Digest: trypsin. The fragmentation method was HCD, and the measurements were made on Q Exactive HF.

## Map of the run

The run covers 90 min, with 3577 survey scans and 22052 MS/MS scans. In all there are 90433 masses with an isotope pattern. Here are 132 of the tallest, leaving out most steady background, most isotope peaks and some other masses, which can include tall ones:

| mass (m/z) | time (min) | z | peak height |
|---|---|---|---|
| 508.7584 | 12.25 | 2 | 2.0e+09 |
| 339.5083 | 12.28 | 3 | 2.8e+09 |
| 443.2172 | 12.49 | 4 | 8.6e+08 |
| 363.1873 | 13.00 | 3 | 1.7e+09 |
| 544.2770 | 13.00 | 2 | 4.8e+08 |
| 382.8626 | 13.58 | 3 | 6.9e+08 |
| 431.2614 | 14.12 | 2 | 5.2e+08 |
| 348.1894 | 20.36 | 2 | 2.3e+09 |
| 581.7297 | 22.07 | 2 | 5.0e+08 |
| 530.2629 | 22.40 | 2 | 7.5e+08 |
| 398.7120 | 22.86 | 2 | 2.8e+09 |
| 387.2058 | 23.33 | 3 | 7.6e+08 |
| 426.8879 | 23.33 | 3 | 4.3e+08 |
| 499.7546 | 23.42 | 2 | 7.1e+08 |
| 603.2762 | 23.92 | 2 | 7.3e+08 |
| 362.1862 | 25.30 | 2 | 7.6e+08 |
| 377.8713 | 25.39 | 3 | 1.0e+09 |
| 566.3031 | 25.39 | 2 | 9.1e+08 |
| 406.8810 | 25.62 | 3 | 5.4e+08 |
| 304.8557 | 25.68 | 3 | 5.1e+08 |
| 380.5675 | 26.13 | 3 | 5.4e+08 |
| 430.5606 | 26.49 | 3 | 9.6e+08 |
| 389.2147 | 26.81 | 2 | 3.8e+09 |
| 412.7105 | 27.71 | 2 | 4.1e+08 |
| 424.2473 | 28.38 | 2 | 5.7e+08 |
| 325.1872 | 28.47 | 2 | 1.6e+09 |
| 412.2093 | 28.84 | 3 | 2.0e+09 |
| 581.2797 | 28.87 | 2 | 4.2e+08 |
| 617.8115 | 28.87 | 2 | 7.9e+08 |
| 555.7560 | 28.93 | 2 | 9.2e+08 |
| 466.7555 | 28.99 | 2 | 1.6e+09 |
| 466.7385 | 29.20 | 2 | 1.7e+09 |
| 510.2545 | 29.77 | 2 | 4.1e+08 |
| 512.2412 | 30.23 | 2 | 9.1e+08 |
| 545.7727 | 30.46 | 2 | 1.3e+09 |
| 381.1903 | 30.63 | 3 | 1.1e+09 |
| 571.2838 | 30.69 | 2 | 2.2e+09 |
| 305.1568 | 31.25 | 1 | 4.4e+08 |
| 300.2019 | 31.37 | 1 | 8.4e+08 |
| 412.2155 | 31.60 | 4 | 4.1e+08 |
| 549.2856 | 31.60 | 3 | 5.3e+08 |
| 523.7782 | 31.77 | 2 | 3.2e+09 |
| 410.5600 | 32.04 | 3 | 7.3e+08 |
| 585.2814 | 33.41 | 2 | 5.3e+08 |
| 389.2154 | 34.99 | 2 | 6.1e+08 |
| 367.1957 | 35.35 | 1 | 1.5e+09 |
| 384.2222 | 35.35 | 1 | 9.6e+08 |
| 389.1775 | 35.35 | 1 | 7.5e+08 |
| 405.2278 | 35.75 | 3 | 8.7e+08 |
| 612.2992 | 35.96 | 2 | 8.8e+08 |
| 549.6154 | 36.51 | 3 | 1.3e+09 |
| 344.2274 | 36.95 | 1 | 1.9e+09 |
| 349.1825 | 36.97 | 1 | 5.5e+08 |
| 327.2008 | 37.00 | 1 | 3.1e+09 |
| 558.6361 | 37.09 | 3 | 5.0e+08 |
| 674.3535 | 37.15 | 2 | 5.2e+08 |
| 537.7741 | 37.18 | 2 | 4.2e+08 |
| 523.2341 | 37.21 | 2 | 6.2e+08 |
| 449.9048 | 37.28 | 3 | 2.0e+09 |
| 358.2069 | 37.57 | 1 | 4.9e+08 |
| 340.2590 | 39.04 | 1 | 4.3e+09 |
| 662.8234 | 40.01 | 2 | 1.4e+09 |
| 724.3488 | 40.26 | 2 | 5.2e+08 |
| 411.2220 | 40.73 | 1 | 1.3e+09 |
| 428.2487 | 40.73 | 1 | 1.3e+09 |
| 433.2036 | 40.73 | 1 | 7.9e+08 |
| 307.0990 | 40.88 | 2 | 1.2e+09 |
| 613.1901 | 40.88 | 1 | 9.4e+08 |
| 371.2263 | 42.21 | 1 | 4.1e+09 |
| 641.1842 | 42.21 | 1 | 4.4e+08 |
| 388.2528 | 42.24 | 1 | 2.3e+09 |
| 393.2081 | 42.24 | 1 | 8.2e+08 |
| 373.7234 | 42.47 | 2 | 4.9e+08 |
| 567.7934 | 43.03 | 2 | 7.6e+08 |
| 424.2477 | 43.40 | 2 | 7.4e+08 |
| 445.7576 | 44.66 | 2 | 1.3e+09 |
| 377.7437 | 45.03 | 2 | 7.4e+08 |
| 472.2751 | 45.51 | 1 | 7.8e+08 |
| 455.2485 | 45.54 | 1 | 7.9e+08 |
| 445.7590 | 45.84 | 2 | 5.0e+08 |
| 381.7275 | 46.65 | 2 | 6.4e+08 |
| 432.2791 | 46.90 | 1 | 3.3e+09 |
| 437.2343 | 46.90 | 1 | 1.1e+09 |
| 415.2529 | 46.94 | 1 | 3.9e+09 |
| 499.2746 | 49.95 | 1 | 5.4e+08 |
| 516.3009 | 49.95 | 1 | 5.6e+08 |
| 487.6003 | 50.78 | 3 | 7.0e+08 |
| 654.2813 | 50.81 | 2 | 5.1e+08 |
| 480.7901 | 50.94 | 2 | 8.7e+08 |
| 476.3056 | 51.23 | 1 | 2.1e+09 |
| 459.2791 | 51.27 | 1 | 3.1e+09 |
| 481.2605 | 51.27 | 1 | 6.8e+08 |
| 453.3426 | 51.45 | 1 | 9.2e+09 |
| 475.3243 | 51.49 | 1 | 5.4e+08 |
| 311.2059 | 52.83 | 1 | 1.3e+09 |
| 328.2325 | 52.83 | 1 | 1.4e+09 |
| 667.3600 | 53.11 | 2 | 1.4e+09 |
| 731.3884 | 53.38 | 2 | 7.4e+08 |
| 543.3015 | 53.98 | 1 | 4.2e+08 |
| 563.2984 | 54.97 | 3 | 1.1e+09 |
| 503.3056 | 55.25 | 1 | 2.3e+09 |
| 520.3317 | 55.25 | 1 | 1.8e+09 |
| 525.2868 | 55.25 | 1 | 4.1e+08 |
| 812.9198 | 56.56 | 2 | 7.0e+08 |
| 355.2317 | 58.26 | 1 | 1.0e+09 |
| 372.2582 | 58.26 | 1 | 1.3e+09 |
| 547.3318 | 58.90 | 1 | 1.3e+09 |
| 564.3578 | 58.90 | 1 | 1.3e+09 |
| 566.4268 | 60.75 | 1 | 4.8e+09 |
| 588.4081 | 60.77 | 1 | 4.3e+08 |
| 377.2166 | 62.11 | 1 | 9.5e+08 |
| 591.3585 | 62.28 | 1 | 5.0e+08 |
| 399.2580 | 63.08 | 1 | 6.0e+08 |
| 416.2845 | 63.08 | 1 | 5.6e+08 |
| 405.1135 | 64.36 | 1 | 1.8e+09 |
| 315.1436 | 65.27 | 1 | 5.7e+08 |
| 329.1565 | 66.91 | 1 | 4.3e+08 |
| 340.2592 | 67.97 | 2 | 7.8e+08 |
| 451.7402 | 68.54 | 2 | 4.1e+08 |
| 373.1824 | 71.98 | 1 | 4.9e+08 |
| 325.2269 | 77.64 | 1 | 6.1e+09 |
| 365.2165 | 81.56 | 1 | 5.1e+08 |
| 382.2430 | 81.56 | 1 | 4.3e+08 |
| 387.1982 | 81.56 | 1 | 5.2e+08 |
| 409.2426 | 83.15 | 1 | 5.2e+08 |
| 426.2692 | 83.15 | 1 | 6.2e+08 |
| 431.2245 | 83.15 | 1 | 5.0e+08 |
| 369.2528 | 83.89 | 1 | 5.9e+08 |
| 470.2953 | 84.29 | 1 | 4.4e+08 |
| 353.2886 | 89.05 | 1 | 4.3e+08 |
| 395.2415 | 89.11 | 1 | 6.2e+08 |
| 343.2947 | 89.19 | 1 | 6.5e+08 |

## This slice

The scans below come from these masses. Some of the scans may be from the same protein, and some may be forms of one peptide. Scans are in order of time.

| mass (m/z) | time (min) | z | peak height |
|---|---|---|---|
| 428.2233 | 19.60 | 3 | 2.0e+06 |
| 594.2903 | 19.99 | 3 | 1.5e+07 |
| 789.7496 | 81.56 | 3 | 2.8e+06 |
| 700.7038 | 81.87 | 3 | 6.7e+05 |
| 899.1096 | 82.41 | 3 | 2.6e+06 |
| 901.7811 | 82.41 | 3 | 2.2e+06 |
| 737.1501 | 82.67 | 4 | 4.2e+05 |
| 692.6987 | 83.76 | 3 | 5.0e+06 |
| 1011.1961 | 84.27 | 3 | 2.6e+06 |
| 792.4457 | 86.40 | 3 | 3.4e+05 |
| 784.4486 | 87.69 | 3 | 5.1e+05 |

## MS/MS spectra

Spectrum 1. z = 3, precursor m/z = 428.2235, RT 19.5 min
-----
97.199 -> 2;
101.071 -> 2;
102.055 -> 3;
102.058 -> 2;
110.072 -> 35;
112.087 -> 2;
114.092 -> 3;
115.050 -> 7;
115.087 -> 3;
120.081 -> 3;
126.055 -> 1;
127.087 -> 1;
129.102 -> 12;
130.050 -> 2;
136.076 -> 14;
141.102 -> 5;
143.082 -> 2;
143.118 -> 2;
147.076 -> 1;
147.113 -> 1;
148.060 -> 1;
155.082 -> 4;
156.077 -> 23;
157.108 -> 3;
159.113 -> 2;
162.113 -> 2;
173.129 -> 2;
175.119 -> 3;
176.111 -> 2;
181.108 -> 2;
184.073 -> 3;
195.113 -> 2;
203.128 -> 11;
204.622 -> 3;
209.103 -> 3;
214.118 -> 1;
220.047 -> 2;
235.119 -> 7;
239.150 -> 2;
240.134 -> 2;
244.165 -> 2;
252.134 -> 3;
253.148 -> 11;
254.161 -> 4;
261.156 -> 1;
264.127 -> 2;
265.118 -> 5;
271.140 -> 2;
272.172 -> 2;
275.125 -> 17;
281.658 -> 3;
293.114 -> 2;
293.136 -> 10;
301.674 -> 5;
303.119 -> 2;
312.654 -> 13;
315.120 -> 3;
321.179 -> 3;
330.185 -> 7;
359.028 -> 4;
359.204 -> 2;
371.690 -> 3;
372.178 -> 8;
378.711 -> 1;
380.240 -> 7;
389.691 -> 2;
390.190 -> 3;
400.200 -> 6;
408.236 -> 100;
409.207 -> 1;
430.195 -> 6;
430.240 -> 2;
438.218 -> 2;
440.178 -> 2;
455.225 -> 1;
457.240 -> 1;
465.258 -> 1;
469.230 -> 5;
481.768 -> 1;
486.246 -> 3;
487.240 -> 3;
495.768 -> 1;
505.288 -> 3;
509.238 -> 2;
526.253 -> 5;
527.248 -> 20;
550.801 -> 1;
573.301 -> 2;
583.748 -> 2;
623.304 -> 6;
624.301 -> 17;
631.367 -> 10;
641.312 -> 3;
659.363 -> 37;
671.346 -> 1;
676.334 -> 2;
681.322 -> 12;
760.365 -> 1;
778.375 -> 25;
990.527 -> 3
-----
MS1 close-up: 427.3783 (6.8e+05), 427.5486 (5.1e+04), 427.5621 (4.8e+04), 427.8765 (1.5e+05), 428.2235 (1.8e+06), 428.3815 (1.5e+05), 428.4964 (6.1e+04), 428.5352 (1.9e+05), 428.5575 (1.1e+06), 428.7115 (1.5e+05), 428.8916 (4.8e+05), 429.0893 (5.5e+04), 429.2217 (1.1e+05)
What each peak is: -
Suggested sequence: none found

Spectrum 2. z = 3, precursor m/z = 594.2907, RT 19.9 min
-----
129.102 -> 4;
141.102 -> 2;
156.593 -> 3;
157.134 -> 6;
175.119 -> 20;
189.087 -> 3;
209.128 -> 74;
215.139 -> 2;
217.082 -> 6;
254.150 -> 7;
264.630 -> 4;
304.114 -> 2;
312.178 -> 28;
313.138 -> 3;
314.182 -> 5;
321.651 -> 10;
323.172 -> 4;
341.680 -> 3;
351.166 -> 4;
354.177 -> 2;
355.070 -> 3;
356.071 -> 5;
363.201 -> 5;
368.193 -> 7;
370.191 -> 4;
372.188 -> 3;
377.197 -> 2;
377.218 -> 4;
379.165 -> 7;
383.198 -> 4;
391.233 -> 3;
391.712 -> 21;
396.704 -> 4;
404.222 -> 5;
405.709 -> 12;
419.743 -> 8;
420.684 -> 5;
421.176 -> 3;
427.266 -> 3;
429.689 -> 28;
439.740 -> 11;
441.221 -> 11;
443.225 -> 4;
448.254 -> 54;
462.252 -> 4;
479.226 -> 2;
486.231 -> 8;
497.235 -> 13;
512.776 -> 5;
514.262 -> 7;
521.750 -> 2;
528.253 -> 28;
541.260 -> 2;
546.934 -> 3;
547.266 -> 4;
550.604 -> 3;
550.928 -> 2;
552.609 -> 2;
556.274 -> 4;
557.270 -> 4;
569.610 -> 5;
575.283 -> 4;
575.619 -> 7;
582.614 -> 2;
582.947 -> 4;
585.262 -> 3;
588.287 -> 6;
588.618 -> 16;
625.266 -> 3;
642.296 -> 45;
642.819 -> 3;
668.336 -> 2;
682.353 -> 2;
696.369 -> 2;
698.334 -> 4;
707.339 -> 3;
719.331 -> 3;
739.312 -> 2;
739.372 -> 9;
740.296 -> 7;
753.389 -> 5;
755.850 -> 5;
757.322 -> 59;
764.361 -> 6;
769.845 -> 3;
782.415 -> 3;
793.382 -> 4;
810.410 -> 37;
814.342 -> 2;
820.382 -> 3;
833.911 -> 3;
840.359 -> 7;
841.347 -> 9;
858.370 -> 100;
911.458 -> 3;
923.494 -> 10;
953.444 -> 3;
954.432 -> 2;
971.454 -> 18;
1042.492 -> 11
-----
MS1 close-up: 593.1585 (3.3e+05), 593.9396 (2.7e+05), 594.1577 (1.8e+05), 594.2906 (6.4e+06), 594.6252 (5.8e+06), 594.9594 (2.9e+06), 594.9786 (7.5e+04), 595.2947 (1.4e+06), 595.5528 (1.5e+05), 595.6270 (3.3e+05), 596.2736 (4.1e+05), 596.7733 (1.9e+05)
What each peak is: -
Suggested sequence: none found

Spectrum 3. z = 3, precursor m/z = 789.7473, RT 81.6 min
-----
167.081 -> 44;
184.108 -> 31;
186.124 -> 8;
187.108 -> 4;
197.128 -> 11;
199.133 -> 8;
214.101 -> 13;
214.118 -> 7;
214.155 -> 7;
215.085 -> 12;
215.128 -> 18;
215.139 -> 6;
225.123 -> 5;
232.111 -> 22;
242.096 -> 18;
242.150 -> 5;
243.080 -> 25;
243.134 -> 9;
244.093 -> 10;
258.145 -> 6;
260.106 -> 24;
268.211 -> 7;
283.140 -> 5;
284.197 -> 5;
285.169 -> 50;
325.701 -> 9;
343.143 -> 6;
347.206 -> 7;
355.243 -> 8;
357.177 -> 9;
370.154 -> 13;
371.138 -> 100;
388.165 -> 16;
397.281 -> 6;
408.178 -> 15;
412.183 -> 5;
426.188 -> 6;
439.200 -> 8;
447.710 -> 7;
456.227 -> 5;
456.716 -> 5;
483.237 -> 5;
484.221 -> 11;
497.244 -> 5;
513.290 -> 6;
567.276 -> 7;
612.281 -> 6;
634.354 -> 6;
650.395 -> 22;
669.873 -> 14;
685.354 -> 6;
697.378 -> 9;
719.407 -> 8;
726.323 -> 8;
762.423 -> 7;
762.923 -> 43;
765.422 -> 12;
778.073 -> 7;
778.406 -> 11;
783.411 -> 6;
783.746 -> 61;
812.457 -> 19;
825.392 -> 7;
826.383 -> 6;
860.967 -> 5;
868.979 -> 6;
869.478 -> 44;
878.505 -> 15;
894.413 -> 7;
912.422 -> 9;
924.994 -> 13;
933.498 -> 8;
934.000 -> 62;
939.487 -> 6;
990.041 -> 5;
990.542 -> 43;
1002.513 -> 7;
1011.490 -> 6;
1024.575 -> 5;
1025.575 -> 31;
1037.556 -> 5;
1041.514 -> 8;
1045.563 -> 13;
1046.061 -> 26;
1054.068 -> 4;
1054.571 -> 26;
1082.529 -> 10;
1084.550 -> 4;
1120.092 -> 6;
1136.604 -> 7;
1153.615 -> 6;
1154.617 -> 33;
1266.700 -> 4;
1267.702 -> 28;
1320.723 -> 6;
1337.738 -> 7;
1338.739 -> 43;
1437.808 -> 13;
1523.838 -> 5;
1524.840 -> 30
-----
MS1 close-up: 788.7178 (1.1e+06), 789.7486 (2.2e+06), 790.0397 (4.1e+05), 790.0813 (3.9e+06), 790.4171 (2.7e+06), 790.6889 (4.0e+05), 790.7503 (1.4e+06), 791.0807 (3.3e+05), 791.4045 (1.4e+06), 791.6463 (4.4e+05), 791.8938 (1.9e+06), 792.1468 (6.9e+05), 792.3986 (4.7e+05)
What each peak is:
  186.12 int. NV-CO
  187.11 int. VS
  214.12 int. NV
  214.16 int. QL-CO
  215.14 int. LE-CO
  225.12 int. LE-H2O
  232.11 a2
  242.10 b2-H2O
  242.15 int. QL
  243.08 b2-NH3
  243.13 int. LE
  244.09 int. EN
  258.15 int. SVA
  260.11 b2
  268.21 y2
  284.20 int. VAL
  325.70 y5++
  355.24 y3
  357.18 int. LEN
  370.15 b3-H2O
  371.14 b3-NH3
  388.17 b3
  483.24 b4-H2O
  484.22 b4-NH3
  513.29 y8++
  612.28 b5-H2O
  634.35 y10++
  650.40 y5
  669.87 y11++
  719.41 y12++
  726.32 b6-H2O
  762.92 y13++
  765.42 y6
  783.75 p-H2O+++
  812.46 y14++
  825.39 b7-H2O
  826.38 b7-NH3
  860.97 y15-NH3++
  869.48 y15++
  878.51 y7
  912.42 b8-H2O
  924.99 y16-H2O++
  934.00 y16++
  990.54 y17++
  1011.49 b9-H2O
  1025.58 y8
  1041.51 b18-H2O++
  1045.56 y18-H2O++
  1046.06 y18-NH3++
  1054.57 y18++
  1082.53 b10-H2O
  1120.09 y19++
  1136.60 y9-H2O
  1154.62 y9
  1267.70 y10
  1320.72 y11-H2O
  1338.74 y11
  1437.81 y12
  1524.84 y13
Suggested sequence: QMQLENVSVALEFLDR[+10.0083]ESIK[+8.0142]
Reliability: 0.99

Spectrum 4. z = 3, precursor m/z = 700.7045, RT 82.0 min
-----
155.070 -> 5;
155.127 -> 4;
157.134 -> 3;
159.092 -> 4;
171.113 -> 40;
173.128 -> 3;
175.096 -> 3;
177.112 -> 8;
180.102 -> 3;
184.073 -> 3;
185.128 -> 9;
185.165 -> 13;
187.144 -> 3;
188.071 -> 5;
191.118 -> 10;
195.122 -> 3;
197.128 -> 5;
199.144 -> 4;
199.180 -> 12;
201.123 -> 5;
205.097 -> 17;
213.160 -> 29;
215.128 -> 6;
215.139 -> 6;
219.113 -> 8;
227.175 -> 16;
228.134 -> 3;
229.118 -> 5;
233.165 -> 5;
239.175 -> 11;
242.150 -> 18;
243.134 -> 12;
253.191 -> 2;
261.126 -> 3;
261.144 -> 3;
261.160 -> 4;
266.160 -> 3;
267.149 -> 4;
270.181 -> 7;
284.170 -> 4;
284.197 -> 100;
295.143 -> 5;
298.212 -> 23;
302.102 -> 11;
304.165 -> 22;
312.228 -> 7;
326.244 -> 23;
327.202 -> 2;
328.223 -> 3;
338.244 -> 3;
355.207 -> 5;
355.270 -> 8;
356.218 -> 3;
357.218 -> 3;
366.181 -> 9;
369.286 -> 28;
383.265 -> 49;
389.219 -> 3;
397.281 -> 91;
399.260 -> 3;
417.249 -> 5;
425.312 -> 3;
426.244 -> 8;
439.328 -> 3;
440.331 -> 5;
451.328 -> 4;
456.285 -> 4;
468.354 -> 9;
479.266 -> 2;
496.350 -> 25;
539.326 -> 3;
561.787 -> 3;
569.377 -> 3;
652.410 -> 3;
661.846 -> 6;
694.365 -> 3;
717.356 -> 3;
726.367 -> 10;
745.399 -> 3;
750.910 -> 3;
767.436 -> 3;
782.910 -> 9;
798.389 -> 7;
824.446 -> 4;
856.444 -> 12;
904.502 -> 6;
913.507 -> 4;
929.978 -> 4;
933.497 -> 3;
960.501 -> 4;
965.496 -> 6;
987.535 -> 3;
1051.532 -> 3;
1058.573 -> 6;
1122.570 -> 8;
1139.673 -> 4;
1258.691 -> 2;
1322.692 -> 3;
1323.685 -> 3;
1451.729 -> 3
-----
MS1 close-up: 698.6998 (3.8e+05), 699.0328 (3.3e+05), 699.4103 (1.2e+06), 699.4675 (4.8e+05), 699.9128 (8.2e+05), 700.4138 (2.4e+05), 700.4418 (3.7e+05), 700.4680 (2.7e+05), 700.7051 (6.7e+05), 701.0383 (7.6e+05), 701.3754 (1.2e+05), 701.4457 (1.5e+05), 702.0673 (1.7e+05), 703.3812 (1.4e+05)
What each peak is:
  155.13 y1
  171.11 b2
  242.15 b3
  261.16 y5-H2O++
  266.16 y2-H2O
  284.17 y2
  355.21 y3
  389.22 b4
  426.24 y4
  539.33 y5
  561.79 y10++
  652.41 y6
  661.85 y12++
  694.37 y13-CH4SO++
  717.36 y13-H2O++
  726.37 y13++
  750.91 y14-CH4SO++
  767.44 y7
  782.91 y14++
  824.45 y15-CH4SO++
  856.44 y15++
  904.50 y8
  929.98 y16++
  933.50 y17-CH4SO++
  965.50 y17++
  987.54 y9-CH4SO
  1051.53 y9
  1058.57 y10-CH4SO
  1122.57 y10
  1258.69 y12-CH4SO
  1322.69 y12
  1323.69 y12 iso1
  1451.73 y13
Suggested sequence: AVAFFLESIAM[+15.9949]HDIIAAEK[+8.0142]
Reliability: 0.99

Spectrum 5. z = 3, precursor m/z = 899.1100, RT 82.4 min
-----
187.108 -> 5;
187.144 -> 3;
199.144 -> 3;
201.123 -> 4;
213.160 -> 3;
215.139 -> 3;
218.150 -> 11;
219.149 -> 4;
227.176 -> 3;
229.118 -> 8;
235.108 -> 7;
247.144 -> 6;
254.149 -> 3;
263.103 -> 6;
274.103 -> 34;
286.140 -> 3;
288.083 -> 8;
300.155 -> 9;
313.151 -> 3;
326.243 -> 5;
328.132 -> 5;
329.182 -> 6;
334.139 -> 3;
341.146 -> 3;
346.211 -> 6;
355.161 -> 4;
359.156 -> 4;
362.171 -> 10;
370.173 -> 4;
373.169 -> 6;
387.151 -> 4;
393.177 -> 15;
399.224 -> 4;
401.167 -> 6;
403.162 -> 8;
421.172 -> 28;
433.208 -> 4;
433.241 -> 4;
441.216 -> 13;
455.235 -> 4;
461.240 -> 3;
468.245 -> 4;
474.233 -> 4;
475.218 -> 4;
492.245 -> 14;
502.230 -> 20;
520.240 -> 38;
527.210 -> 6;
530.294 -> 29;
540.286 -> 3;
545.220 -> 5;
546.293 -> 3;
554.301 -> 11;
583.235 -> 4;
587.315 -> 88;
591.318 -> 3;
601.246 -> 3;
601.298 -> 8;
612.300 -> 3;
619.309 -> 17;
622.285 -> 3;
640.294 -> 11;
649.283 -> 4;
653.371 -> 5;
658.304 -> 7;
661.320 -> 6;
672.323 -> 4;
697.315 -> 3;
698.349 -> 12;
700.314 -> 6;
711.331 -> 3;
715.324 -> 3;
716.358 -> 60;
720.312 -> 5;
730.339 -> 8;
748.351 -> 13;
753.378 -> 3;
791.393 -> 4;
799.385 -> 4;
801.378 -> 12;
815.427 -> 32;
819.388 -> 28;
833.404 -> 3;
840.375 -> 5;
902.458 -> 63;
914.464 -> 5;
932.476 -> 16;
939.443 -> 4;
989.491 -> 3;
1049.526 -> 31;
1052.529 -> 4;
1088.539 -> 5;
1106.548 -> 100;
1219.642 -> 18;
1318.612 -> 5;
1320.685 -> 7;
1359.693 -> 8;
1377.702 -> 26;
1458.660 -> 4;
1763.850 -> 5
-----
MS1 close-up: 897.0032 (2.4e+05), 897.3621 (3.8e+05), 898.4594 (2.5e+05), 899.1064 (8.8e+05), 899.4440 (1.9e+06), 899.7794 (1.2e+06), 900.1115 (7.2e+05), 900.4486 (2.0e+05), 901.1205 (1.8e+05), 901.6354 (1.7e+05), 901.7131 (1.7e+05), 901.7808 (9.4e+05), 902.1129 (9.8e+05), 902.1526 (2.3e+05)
What each peak is:
  187.11 int. SV
  187.14 int. TL-CO
  199.14 int. VV
  201.12 y2-NH3
  215.14 int. TL
  218.15 y2
  219.15 int. FV-CO
  229.12 int. VE
  235.11 int. FS
  247.14 int. FV
  263.10 int. DF
  274.10 b3
  286.14 int. IGD
  288.08 int. GDD
  300.16 int. VEA
  313.15 int. PSQ
  329.18 y3-NH3
  334.14 int. ADF
  346.21 y3
  362.17 int. DFV
  370.17 int. GPSQ
  373.17 int. DVGT
  387.15 int. GDDV
  393.18 a4
  399.22 int. VVEA
  401.17 int. IGDD
  403.16 b4-H2O
  421.17 b4
  433.21 int. ADFV
  433.24 y4
  461.24 int. DFVV
  492.25 a5
  502.23 b5-H2O
  520.24 b5
  530.29 y5
  587.32 y6
  591.32 a6
  601.30 b6-H2O
  619.31 b6
  698.35 y7-H2O
  716.36 y7
  730.34 b7-H2O
  748.35 b7
  791.39 a8
  801.38 b8-H2O
  815.43 y8
  819.39 b8
  902.46 y9
  914.46 b9-H2O
  932.48 b9
  989.49 b10
  1049.53 y10
  1088.54 y22++
  1106.55 y11
  1219.64 y12
  1318.61 b13
  1320.69 y13
  1359.69 y14-H2O
  1377.70 y14
  1763.85 y18
Suggested sequence: SADFVVEAIGDDVGTLGFSVEGPSQAK
Reliability: 0.99

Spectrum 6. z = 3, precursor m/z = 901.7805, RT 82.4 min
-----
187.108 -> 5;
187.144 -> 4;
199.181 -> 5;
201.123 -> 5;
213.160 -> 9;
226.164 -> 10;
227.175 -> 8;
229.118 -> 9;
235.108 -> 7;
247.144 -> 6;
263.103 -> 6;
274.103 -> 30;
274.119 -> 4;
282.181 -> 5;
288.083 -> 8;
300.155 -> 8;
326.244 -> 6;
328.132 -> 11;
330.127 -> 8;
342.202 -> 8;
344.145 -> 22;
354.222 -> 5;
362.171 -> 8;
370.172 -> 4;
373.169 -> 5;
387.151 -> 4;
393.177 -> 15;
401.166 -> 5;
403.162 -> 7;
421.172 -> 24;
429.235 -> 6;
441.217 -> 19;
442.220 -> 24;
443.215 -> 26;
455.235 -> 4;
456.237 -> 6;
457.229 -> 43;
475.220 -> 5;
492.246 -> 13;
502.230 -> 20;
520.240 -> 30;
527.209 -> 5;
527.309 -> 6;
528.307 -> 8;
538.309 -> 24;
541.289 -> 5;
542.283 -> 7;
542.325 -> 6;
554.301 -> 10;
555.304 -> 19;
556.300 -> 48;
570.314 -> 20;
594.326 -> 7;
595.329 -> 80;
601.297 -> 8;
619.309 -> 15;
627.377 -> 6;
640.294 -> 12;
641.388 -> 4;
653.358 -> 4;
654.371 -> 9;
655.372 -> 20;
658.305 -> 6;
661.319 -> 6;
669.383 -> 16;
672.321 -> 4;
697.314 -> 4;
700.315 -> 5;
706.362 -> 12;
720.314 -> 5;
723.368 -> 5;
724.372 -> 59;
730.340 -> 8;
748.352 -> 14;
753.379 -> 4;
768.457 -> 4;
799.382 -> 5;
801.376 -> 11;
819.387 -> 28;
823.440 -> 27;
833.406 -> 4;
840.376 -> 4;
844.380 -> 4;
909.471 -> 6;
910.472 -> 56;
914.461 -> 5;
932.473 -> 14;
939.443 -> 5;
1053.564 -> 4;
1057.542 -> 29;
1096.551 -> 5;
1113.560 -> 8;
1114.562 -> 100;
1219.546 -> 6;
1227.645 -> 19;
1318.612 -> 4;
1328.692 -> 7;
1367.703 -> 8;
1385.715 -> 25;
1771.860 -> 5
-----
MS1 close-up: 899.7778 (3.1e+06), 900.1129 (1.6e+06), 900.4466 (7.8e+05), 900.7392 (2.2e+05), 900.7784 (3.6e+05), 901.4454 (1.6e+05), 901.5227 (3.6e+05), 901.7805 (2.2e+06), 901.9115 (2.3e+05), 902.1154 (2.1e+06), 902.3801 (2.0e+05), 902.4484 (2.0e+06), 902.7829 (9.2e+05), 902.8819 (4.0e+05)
Compared with scan 5, the neutral mass is about 8.01 Da heavier. The peaks in common include that scan's b3, b4, b5, b6, b7, b8, b9 and b13. Moved by the same mass: that scan's y2 to 226.16, y3 to 354.22, y5 to 538.31, y6 to 595.33, y7 to 724.37.
What each peak is:
  187.11 int. SV
  201.12 int. VE-CO
  226.16 y2
  229.12 int. VE
  235.11 int. FS
  247.14 int. FV
  263.10 int. DF
  274.10 b3
  288.08 int. GDD
  300.16 int. VEA
  330.13 int. DDV
  354.22 y3
  362.17 int. DFV
  370.17 int. GPSQ
  373.17 int. DVGT
  387.15 int. GDDV
  393.18 a4
  401.17 int. IGDD
  403.16 b4-H2O
  421.17 b4
  492.25 a5
  502.23 b5-H2O
  520.24 b5
  538.31 y5
  595.33 y6
  601.30 b6-H2O
  619.31 b6
  706.36 y7-H2O
  724.37 y7
  730.34 b7-H2O
  748.35 b7
  801.38 b8-H2O
  819.39 b8
  823.44 y8
  910.47 y9
  914.46 b9-H2O
  932.47 b9
  1057.54 y10
  1096.55 y11-H2O
  1114.56 y11
  1219.55 b12
  1227.65 y12
  1318.61 b13
  1328.69 y13
  1367.70 y14-H2O
  1385.72 y14
  1771.86 y18
Suggested sequence: SADFVVEAIGDDVGTLGFSVEGPSQAK[+8.0142]
Reliability: 0.99

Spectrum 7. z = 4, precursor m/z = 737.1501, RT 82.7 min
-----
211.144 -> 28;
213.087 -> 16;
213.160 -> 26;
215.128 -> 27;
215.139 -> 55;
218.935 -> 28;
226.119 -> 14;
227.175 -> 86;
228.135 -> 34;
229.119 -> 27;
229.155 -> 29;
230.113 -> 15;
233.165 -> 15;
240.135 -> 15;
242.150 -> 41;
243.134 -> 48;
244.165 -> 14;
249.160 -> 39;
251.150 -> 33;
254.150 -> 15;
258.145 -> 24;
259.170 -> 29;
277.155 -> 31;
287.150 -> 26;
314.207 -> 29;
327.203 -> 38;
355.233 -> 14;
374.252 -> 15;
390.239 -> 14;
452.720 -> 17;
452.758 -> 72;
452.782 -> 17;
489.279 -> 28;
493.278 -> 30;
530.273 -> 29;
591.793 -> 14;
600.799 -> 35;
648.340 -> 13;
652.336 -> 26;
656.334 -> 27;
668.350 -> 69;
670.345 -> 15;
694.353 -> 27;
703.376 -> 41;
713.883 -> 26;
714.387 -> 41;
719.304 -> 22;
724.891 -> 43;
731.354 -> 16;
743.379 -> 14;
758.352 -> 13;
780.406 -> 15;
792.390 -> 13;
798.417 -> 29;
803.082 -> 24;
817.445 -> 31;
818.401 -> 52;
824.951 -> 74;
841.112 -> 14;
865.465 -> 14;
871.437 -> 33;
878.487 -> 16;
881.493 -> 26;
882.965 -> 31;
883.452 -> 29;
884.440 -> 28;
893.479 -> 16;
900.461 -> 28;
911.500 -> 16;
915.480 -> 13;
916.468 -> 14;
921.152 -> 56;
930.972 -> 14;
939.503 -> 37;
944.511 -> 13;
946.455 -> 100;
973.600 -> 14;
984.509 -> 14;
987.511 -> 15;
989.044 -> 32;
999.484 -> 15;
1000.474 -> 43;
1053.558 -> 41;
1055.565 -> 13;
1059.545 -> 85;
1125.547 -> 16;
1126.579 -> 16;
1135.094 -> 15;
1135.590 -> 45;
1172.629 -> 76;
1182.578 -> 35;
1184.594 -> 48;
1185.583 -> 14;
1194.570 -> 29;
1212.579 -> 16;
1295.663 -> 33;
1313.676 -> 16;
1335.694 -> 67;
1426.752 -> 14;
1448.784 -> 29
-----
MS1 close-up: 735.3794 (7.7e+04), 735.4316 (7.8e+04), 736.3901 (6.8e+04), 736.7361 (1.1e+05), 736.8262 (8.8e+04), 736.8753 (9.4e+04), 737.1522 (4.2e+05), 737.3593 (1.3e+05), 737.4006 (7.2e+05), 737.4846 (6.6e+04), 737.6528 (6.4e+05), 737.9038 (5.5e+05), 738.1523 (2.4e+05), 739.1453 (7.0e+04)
What each peak is:
  314.21 int. LSL
  355.23 int. LLQ
  374.25 y3
  390.24 int. LLY
  489.28 y4
  493.28 int. LELH
  530.27 y9++
  668.35 y11++
  703.38 y6
  724.89 y12++
  818.40 y7
  824.95 y14++
  881.49 y15++
  883.45 y22+++
  921.15 y23+++
  946.46 y8
  1053.56 y18++
  1059.55 y9
  1126.58 y19-NH3++
  1135.09 y19++
  1172.63 y10
  1184.59 b10
  1335.69 y11
  1448.78 y12
Suggested sequence: AILELHYSQELSLLYLLQDDVDRAK
Reliability: 0.99

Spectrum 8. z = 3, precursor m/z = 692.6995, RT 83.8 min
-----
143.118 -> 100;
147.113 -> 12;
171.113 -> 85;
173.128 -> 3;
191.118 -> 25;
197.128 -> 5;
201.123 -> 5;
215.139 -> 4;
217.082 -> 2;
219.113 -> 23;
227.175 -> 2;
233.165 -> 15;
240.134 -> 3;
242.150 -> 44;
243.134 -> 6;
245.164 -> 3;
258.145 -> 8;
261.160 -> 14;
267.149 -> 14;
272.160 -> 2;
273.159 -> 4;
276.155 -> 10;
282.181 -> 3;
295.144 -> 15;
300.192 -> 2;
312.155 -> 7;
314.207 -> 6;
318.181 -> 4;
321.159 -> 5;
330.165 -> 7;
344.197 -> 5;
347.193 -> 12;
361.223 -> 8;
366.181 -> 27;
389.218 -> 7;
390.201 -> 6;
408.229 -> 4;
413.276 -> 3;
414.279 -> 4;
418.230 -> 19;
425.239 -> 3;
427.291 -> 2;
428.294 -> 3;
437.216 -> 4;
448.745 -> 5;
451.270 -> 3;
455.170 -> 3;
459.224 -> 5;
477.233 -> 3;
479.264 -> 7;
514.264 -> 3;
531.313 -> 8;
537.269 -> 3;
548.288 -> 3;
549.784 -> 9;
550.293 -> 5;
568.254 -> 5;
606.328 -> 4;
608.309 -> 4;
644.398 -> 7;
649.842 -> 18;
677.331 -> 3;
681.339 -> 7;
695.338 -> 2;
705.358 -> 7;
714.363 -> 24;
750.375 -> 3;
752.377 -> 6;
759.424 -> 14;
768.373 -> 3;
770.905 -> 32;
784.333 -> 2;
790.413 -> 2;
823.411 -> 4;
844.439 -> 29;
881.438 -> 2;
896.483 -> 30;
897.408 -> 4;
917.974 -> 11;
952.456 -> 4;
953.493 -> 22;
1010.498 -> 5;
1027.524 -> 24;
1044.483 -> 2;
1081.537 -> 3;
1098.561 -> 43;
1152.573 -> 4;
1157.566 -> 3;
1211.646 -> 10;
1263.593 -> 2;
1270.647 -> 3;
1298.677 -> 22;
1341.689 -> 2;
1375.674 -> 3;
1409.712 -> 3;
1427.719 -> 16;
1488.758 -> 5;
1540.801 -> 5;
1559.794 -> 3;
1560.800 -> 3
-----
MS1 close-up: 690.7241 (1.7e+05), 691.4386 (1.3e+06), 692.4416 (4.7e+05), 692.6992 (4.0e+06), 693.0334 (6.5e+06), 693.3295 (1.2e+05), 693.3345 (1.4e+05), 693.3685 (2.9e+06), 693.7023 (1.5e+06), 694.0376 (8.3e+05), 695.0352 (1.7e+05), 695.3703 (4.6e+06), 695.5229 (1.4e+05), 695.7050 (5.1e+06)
Against scan 4, this peptide measures about 24.02 Da lighter. Shared peaks include scan 4's b2, b3 and b4. Shifted by that mass, divided by the ion's charge: scan 4's y9 to 1027.52, y10 to 1098.56, y10++ to 549.78, y12 to 1298.68, y12++ to 649.84.
What each peak is:
  143.12 a2
  147.11 y1
  171.11 b2
  173.13 int. SI-CO
  191.12 int. AF-CO
  201.12 int. SI
  215.14 int. LE-CO
  217.08 int. ES
  219.11 int. AF
  227.18 int. II
  233.17 int. FL-CO
  242.15 b3
  243.13 int. LE
  258.15 y2-H2O
  261.16 int. FL
  267.15 int. FF-CO
  272.16 int. SIA
  276.16 y2
  295.14 int. FF
  318.18 int. VAF
  330.17 y3-NH3
  347.19 y3
  361.22 a4
  366.18 int. AFF
  389.22 b4
  390.20 int. FLE
  408.23 int. FFL
  418.23 y4
  448.75 y8++
  455.17 int. AMHD
  477.23 int. FLES
  479.26 int. AFFL
  514.26 y9++
  531.31 y5
  537.27 int. FFLE
  549.78 y10++
  606.33 y11++
  644.40 y6
  649.84 y12++
  705.36 y13-H2O++
  714.36 y13++
  759.42 y7
  770.91 y14++
  844.44 y15++
  896.48 y8
  917.97 y16++
  953.49 y17++
  1010.50 y9-NH3
  1027.52 y9
  1081.54 y10-NH3
  1098.56 y10
  1211.65 y11
  1298.68 y12
  1409.71 y13-H2O
  1427.72 y13
  1540.80 y14
Suggested sequence: AVAFFLESIAMHDIIAAEK
Reliability: 0.99

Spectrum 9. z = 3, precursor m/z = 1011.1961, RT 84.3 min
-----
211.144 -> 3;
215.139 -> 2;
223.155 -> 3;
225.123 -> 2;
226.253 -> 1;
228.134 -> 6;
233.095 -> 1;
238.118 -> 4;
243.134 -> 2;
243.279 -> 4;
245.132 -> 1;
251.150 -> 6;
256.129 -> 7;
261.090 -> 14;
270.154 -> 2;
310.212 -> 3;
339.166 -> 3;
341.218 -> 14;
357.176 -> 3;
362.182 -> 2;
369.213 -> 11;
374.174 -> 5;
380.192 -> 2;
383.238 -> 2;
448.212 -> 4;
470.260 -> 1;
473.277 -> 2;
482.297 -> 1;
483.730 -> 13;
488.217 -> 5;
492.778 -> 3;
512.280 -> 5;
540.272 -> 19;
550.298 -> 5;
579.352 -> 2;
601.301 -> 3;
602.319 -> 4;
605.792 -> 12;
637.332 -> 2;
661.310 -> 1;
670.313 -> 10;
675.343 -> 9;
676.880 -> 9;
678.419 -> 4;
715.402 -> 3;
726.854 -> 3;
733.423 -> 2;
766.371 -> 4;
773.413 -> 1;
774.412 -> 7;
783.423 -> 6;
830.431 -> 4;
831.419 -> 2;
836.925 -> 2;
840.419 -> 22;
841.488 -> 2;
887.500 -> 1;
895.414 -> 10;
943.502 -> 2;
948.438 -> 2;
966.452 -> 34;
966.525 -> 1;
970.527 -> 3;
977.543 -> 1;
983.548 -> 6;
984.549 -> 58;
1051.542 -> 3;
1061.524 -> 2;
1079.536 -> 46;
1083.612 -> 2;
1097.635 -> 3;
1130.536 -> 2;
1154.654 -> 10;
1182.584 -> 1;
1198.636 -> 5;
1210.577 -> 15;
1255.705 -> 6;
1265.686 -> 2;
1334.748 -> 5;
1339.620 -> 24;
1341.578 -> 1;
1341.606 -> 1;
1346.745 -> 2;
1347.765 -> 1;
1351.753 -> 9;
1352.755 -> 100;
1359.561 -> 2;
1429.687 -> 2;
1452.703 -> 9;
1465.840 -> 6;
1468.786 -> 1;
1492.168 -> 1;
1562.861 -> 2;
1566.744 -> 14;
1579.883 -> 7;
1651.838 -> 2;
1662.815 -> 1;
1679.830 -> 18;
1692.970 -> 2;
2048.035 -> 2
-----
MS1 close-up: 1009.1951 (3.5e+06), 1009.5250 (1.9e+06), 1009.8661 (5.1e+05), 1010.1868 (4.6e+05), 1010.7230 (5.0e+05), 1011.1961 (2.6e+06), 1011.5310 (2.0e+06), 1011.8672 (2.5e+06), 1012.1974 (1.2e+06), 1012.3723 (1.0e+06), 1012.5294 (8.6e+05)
What each peak is:
  211.14 int. LP
  215.14 int. LE-CO
  223.16 a2
  225.12 int. LE-H2O
  228.13 int. LN
  233.10 int. ME-CO
  238.12 int. PTG-H2O
  243.13 int. LE
  245.13 int. IM
  251.15 b2
  256.13 int. PTG
  261.09 int. ME
  270.15 y2
  310.21 int. PIV
  339.17 int. ELN-H2O
  341.22 int. LNL
  357.18 int. ELN
  362.18 b3-H2O
  369.21 int. LPTG
  374.17 int. IME
  380.19 b3
  383.24 y3
  448.21 b8++
  470.26 int. ELNL
  473.28 int. PIVY
  483.73 b9++
  488.22 int. MELN
  492.78 y8++
  512.28 y4
  540.27 b10++
  550.30 b5
  579.35 int. PTGIPI
  602.32 int. PIVYE
  605.79 b11++
  637.33 b6
  661.31 b12-H2O++
  670.31 b12++
  675.34 y5
  676.88 y12++
  715.40 int. PIVYEL
  726.85 b13++
  733.42 y13++
  766.37 b7
  774.41 y6
  831.42 b15-H2O++
  840.42 b15++
  887.50 y7
  895.41 b8
  948.44 b9-H2O
  966.45 b9
  984.55 y8
  1051.54 a10
  1061.52 b10-H2O
  1079.54 b10
  1097.64 y9
  1154.65 y10
  1182.58 a11
  1210.58 b11
  1255.71 y11
  1334.75 y12-H2O
  1339.62 b12
  1352.76 y12
  1452.70 b13
  1465.84 y13
  1562.86 y14-NH3
  1566.74 b14
  1579.88 y14
  1651.84 a15
  1662.82 b15-NH3
  1679.83 b15
  1692.97 y15
  2048.04 b19
Suggested sequence: HLEGLSEEAIMELNLPTGIPIVYELDK[+8.0142]
Reliability: 0.99

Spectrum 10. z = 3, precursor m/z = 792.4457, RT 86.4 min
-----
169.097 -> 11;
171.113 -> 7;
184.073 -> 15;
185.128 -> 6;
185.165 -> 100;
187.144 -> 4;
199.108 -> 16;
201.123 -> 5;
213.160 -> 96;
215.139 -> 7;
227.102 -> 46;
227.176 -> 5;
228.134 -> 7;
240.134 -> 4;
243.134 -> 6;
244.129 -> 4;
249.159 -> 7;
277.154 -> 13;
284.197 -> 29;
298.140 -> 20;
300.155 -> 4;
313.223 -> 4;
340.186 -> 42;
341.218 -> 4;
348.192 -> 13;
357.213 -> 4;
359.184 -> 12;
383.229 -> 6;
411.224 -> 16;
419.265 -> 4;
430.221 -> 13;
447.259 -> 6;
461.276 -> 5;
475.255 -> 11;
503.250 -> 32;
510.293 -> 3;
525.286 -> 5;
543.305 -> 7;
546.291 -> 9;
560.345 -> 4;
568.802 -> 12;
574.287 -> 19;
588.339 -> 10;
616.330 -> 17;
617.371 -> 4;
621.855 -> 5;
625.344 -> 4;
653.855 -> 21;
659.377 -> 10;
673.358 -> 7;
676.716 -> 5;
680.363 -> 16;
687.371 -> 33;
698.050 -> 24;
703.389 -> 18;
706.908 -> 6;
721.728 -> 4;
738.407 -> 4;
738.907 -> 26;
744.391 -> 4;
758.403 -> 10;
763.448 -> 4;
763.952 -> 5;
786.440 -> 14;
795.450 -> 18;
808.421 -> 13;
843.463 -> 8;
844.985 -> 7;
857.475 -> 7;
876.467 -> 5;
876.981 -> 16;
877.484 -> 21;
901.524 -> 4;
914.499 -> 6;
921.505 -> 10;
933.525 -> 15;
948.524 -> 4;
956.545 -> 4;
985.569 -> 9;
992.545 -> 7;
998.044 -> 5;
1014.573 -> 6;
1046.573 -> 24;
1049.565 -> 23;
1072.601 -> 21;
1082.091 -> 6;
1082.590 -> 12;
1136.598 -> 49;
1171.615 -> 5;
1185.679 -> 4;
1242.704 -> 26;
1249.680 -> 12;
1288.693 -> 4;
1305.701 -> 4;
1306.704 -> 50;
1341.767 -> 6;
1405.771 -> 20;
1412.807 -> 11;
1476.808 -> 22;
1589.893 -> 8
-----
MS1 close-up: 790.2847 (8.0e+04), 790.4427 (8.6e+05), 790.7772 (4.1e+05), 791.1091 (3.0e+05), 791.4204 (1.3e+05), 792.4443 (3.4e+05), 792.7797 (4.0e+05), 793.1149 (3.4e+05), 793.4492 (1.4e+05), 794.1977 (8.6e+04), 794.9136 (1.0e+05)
What each peak is:
  169.10 int. AP
  171.11 int. VA
  185.13 int. IA
  185.17 a2
  199.11 int. PE-CO
  201.12 int. IS
  213.16 b2
  215.14 int. EL-CO
  227.10 int. PE
  228.13 int. AVG
  243.13 int. EL
  249.16 int. LY-CO
  277.15 int. LY
  284.20 b3
  298.14 int. APE
  340.19 int. PEL
  341.22 int. IAVG
  348.19 int. YIA
  357.21 int. VGIS
  359.18 y3
  411.22 int. APEL
  430.22 y4
  447.26 int. YIAV
  461.28 int. LYIA
  503.25 int. PELY
  510.29 b5
  525.29 y10++
  543.31 y5
  568.80 y11++
  616.33 int. PELYI
  621.86 y13-CH4SO++
  625.34 y12++
  653.86 y13++
  680.36 y6
  687.37 int. PELYIA
  698.05 y20+++
  703.39 y14++
  706.91 y15-CH4SO++
  721.73 y21+++
  738.91 y15++
  763.45 y16-CH4SO++
  763.95 y16-CH4SO++ iso1
  786.44 b7
  795.45 y16++
  808.42 y7
  844.99 y17-CH4SO++
  876.98 y17++
  877.48 y17++ iso1
  901.52 y18-CH4SO++
  921.51 y8
  933.53 y18++
  985.57 y10-CH4SO
  992.55 y9
  998.04 y19++
  1014.57 y20-CH4SO++
  1046.57 y20++
  1049.57 y10
  1072.60 y11-CH4SO
  1082.09 y21++
  1082.59 y21++ iso1
  1136.60 y11
  1185.68 y12-CH4SO
  1242.70 y13-CH4SO
  1249.68 y12
  1288.69 y13-H2O
  1306.70 y13
  1341.77 y14-CH4SO
  1405.77 y14
  1412.81 y15-CH4SO
  1476.81 y15
  1589.89 y16
Suggested sequence: IVAPELYIAVGISGAIQHLAGM[+15.9949]K[+8.0142]
Reliability: 0.99

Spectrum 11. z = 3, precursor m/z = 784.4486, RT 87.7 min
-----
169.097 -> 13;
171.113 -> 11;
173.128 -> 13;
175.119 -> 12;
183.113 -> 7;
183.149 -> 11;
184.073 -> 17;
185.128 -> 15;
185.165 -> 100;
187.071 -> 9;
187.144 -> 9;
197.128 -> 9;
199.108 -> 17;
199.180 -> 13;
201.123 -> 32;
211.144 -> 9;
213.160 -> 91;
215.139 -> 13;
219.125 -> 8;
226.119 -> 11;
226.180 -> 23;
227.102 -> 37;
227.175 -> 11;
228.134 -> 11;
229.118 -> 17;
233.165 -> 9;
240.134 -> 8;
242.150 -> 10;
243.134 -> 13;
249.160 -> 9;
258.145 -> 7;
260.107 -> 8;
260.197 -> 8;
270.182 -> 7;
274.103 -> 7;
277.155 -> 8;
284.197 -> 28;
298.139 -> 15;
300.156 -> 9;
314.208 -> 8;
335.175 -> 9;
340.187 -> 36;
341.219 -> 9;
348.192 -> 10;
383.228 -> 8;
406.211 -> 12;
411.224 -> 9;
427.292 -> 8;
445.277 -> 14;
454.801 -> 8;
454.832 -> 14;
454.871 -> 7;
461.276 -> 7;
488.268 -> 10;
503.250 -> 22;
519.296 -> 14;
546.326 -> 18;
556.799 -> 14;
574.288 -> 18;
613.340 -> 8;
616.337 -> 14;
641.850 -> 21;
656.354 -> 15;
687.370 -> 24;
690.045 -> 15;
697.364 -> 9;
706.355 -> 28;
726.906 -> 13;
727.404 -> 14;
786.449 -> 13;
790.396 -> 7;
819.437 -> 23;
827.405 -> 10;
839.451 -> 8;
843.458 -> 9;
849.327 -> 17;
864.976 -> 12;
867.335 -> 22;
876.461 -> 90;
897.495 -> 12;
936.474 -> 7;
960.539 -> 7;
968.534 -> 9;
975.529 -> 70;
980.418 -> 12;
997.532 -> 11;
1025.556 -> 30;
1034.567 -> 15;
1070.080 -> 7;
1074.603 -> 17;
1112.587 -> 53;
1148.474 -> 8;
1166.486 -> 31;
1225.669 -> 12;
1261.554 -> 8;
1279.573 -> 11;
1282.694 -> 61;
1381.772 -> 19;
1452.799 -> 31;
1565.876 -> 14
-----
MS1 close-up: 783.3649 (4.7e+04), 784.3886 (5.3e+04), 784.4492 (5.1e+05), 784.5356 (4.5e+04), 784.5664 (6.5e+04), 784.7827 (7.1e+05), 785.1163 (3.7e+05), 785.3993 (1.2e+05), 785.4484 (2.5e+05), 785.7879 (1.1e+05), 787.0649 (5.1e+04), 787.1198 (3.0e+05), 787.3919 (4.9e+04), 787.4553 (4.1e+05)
Relative to scan 10, this peptide measures about 23.99 Da lighter. Shared peaks include scan 10's b2 and b3. Moved by the same mass, divided by the ion's charge: that scan's y8 to 897.50, y9 to 968.53, y10 to 1025.56, y11 to 1112.59, y11++ to 556.80.
What each peak is:
  185.17 a2
  213.16 b2
  228.13 int. AVG
  240.13 int. GIS-H2O
  242.15 int. GAI
  258.15 int. GIS
  260.11 int. AGM
  270.18 int. VGI
  284.20 b3
  298.14 int. APE
  335.18 y3
  340.19 int. PEL
  341.22 int. IAVG
  348.19 int. YIA
  406.21 y4
  411.22 int. APEL
  461.28 int. LYIA
  503.25 int. PELY
  519.30 y5
  556.80 y11++
  613.34 y12++
  616.34 int. PELYI
  641.85 y13++
  656.35 y6
  687.37 int. PELYIA
  690.05 y20+++
  726.91 y15++
  727.40 y15++ iso1
  864.98 y17++
  897.50 y8
  968.53 y9
  1025.56 y10
  1034.57 y20++
  1070.08 y21++
  1112.59 y11
  1225.67 y12
  1282.69 y13
  1381.77 y14
  1452.80 y15
  1565.88 y16
Suggested sequence: IVAPELYIAVGISGAIQHLAGMK
Reliability: 0.90

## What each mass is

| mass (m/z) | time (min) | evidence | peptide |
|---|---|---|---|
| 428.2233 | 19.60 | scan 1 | unlabelled |
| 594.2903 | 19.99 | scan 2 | unlabelled |
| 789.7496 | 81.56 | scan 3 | QMQLENVSVALEFLDR[+10.0083]ESIK[+8.0142] |
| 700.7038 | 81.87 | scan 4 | AVAFFLESIAM[+15.9949]HDIIAAEK[+8.0142] |
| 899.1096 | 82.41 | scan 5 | SADFVVEAIGDDVGTLGFSVEGPSQAK |
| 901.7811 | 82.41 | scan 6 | SADFVVEAIGDDVGTLGFSVEGPSQAK[+8.0142] |
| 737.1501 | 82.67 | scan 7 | AILELHYSQELSLLYLLQDDVDRAK |
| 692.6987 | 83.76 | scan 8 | AVAFFLESIAMHDIIAAEK |
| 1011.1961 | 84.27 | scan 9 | HLEGLSEEAIMELNLPTGIPIVYELDK[+8.0142] |
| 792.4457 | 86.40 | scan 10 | IVAPELYIAVGISGAIQHLAGM[+15.9949]K[+8.0142] |
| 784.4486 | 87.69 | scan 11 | IVAPELYIAVGISGAIQHLAGMK |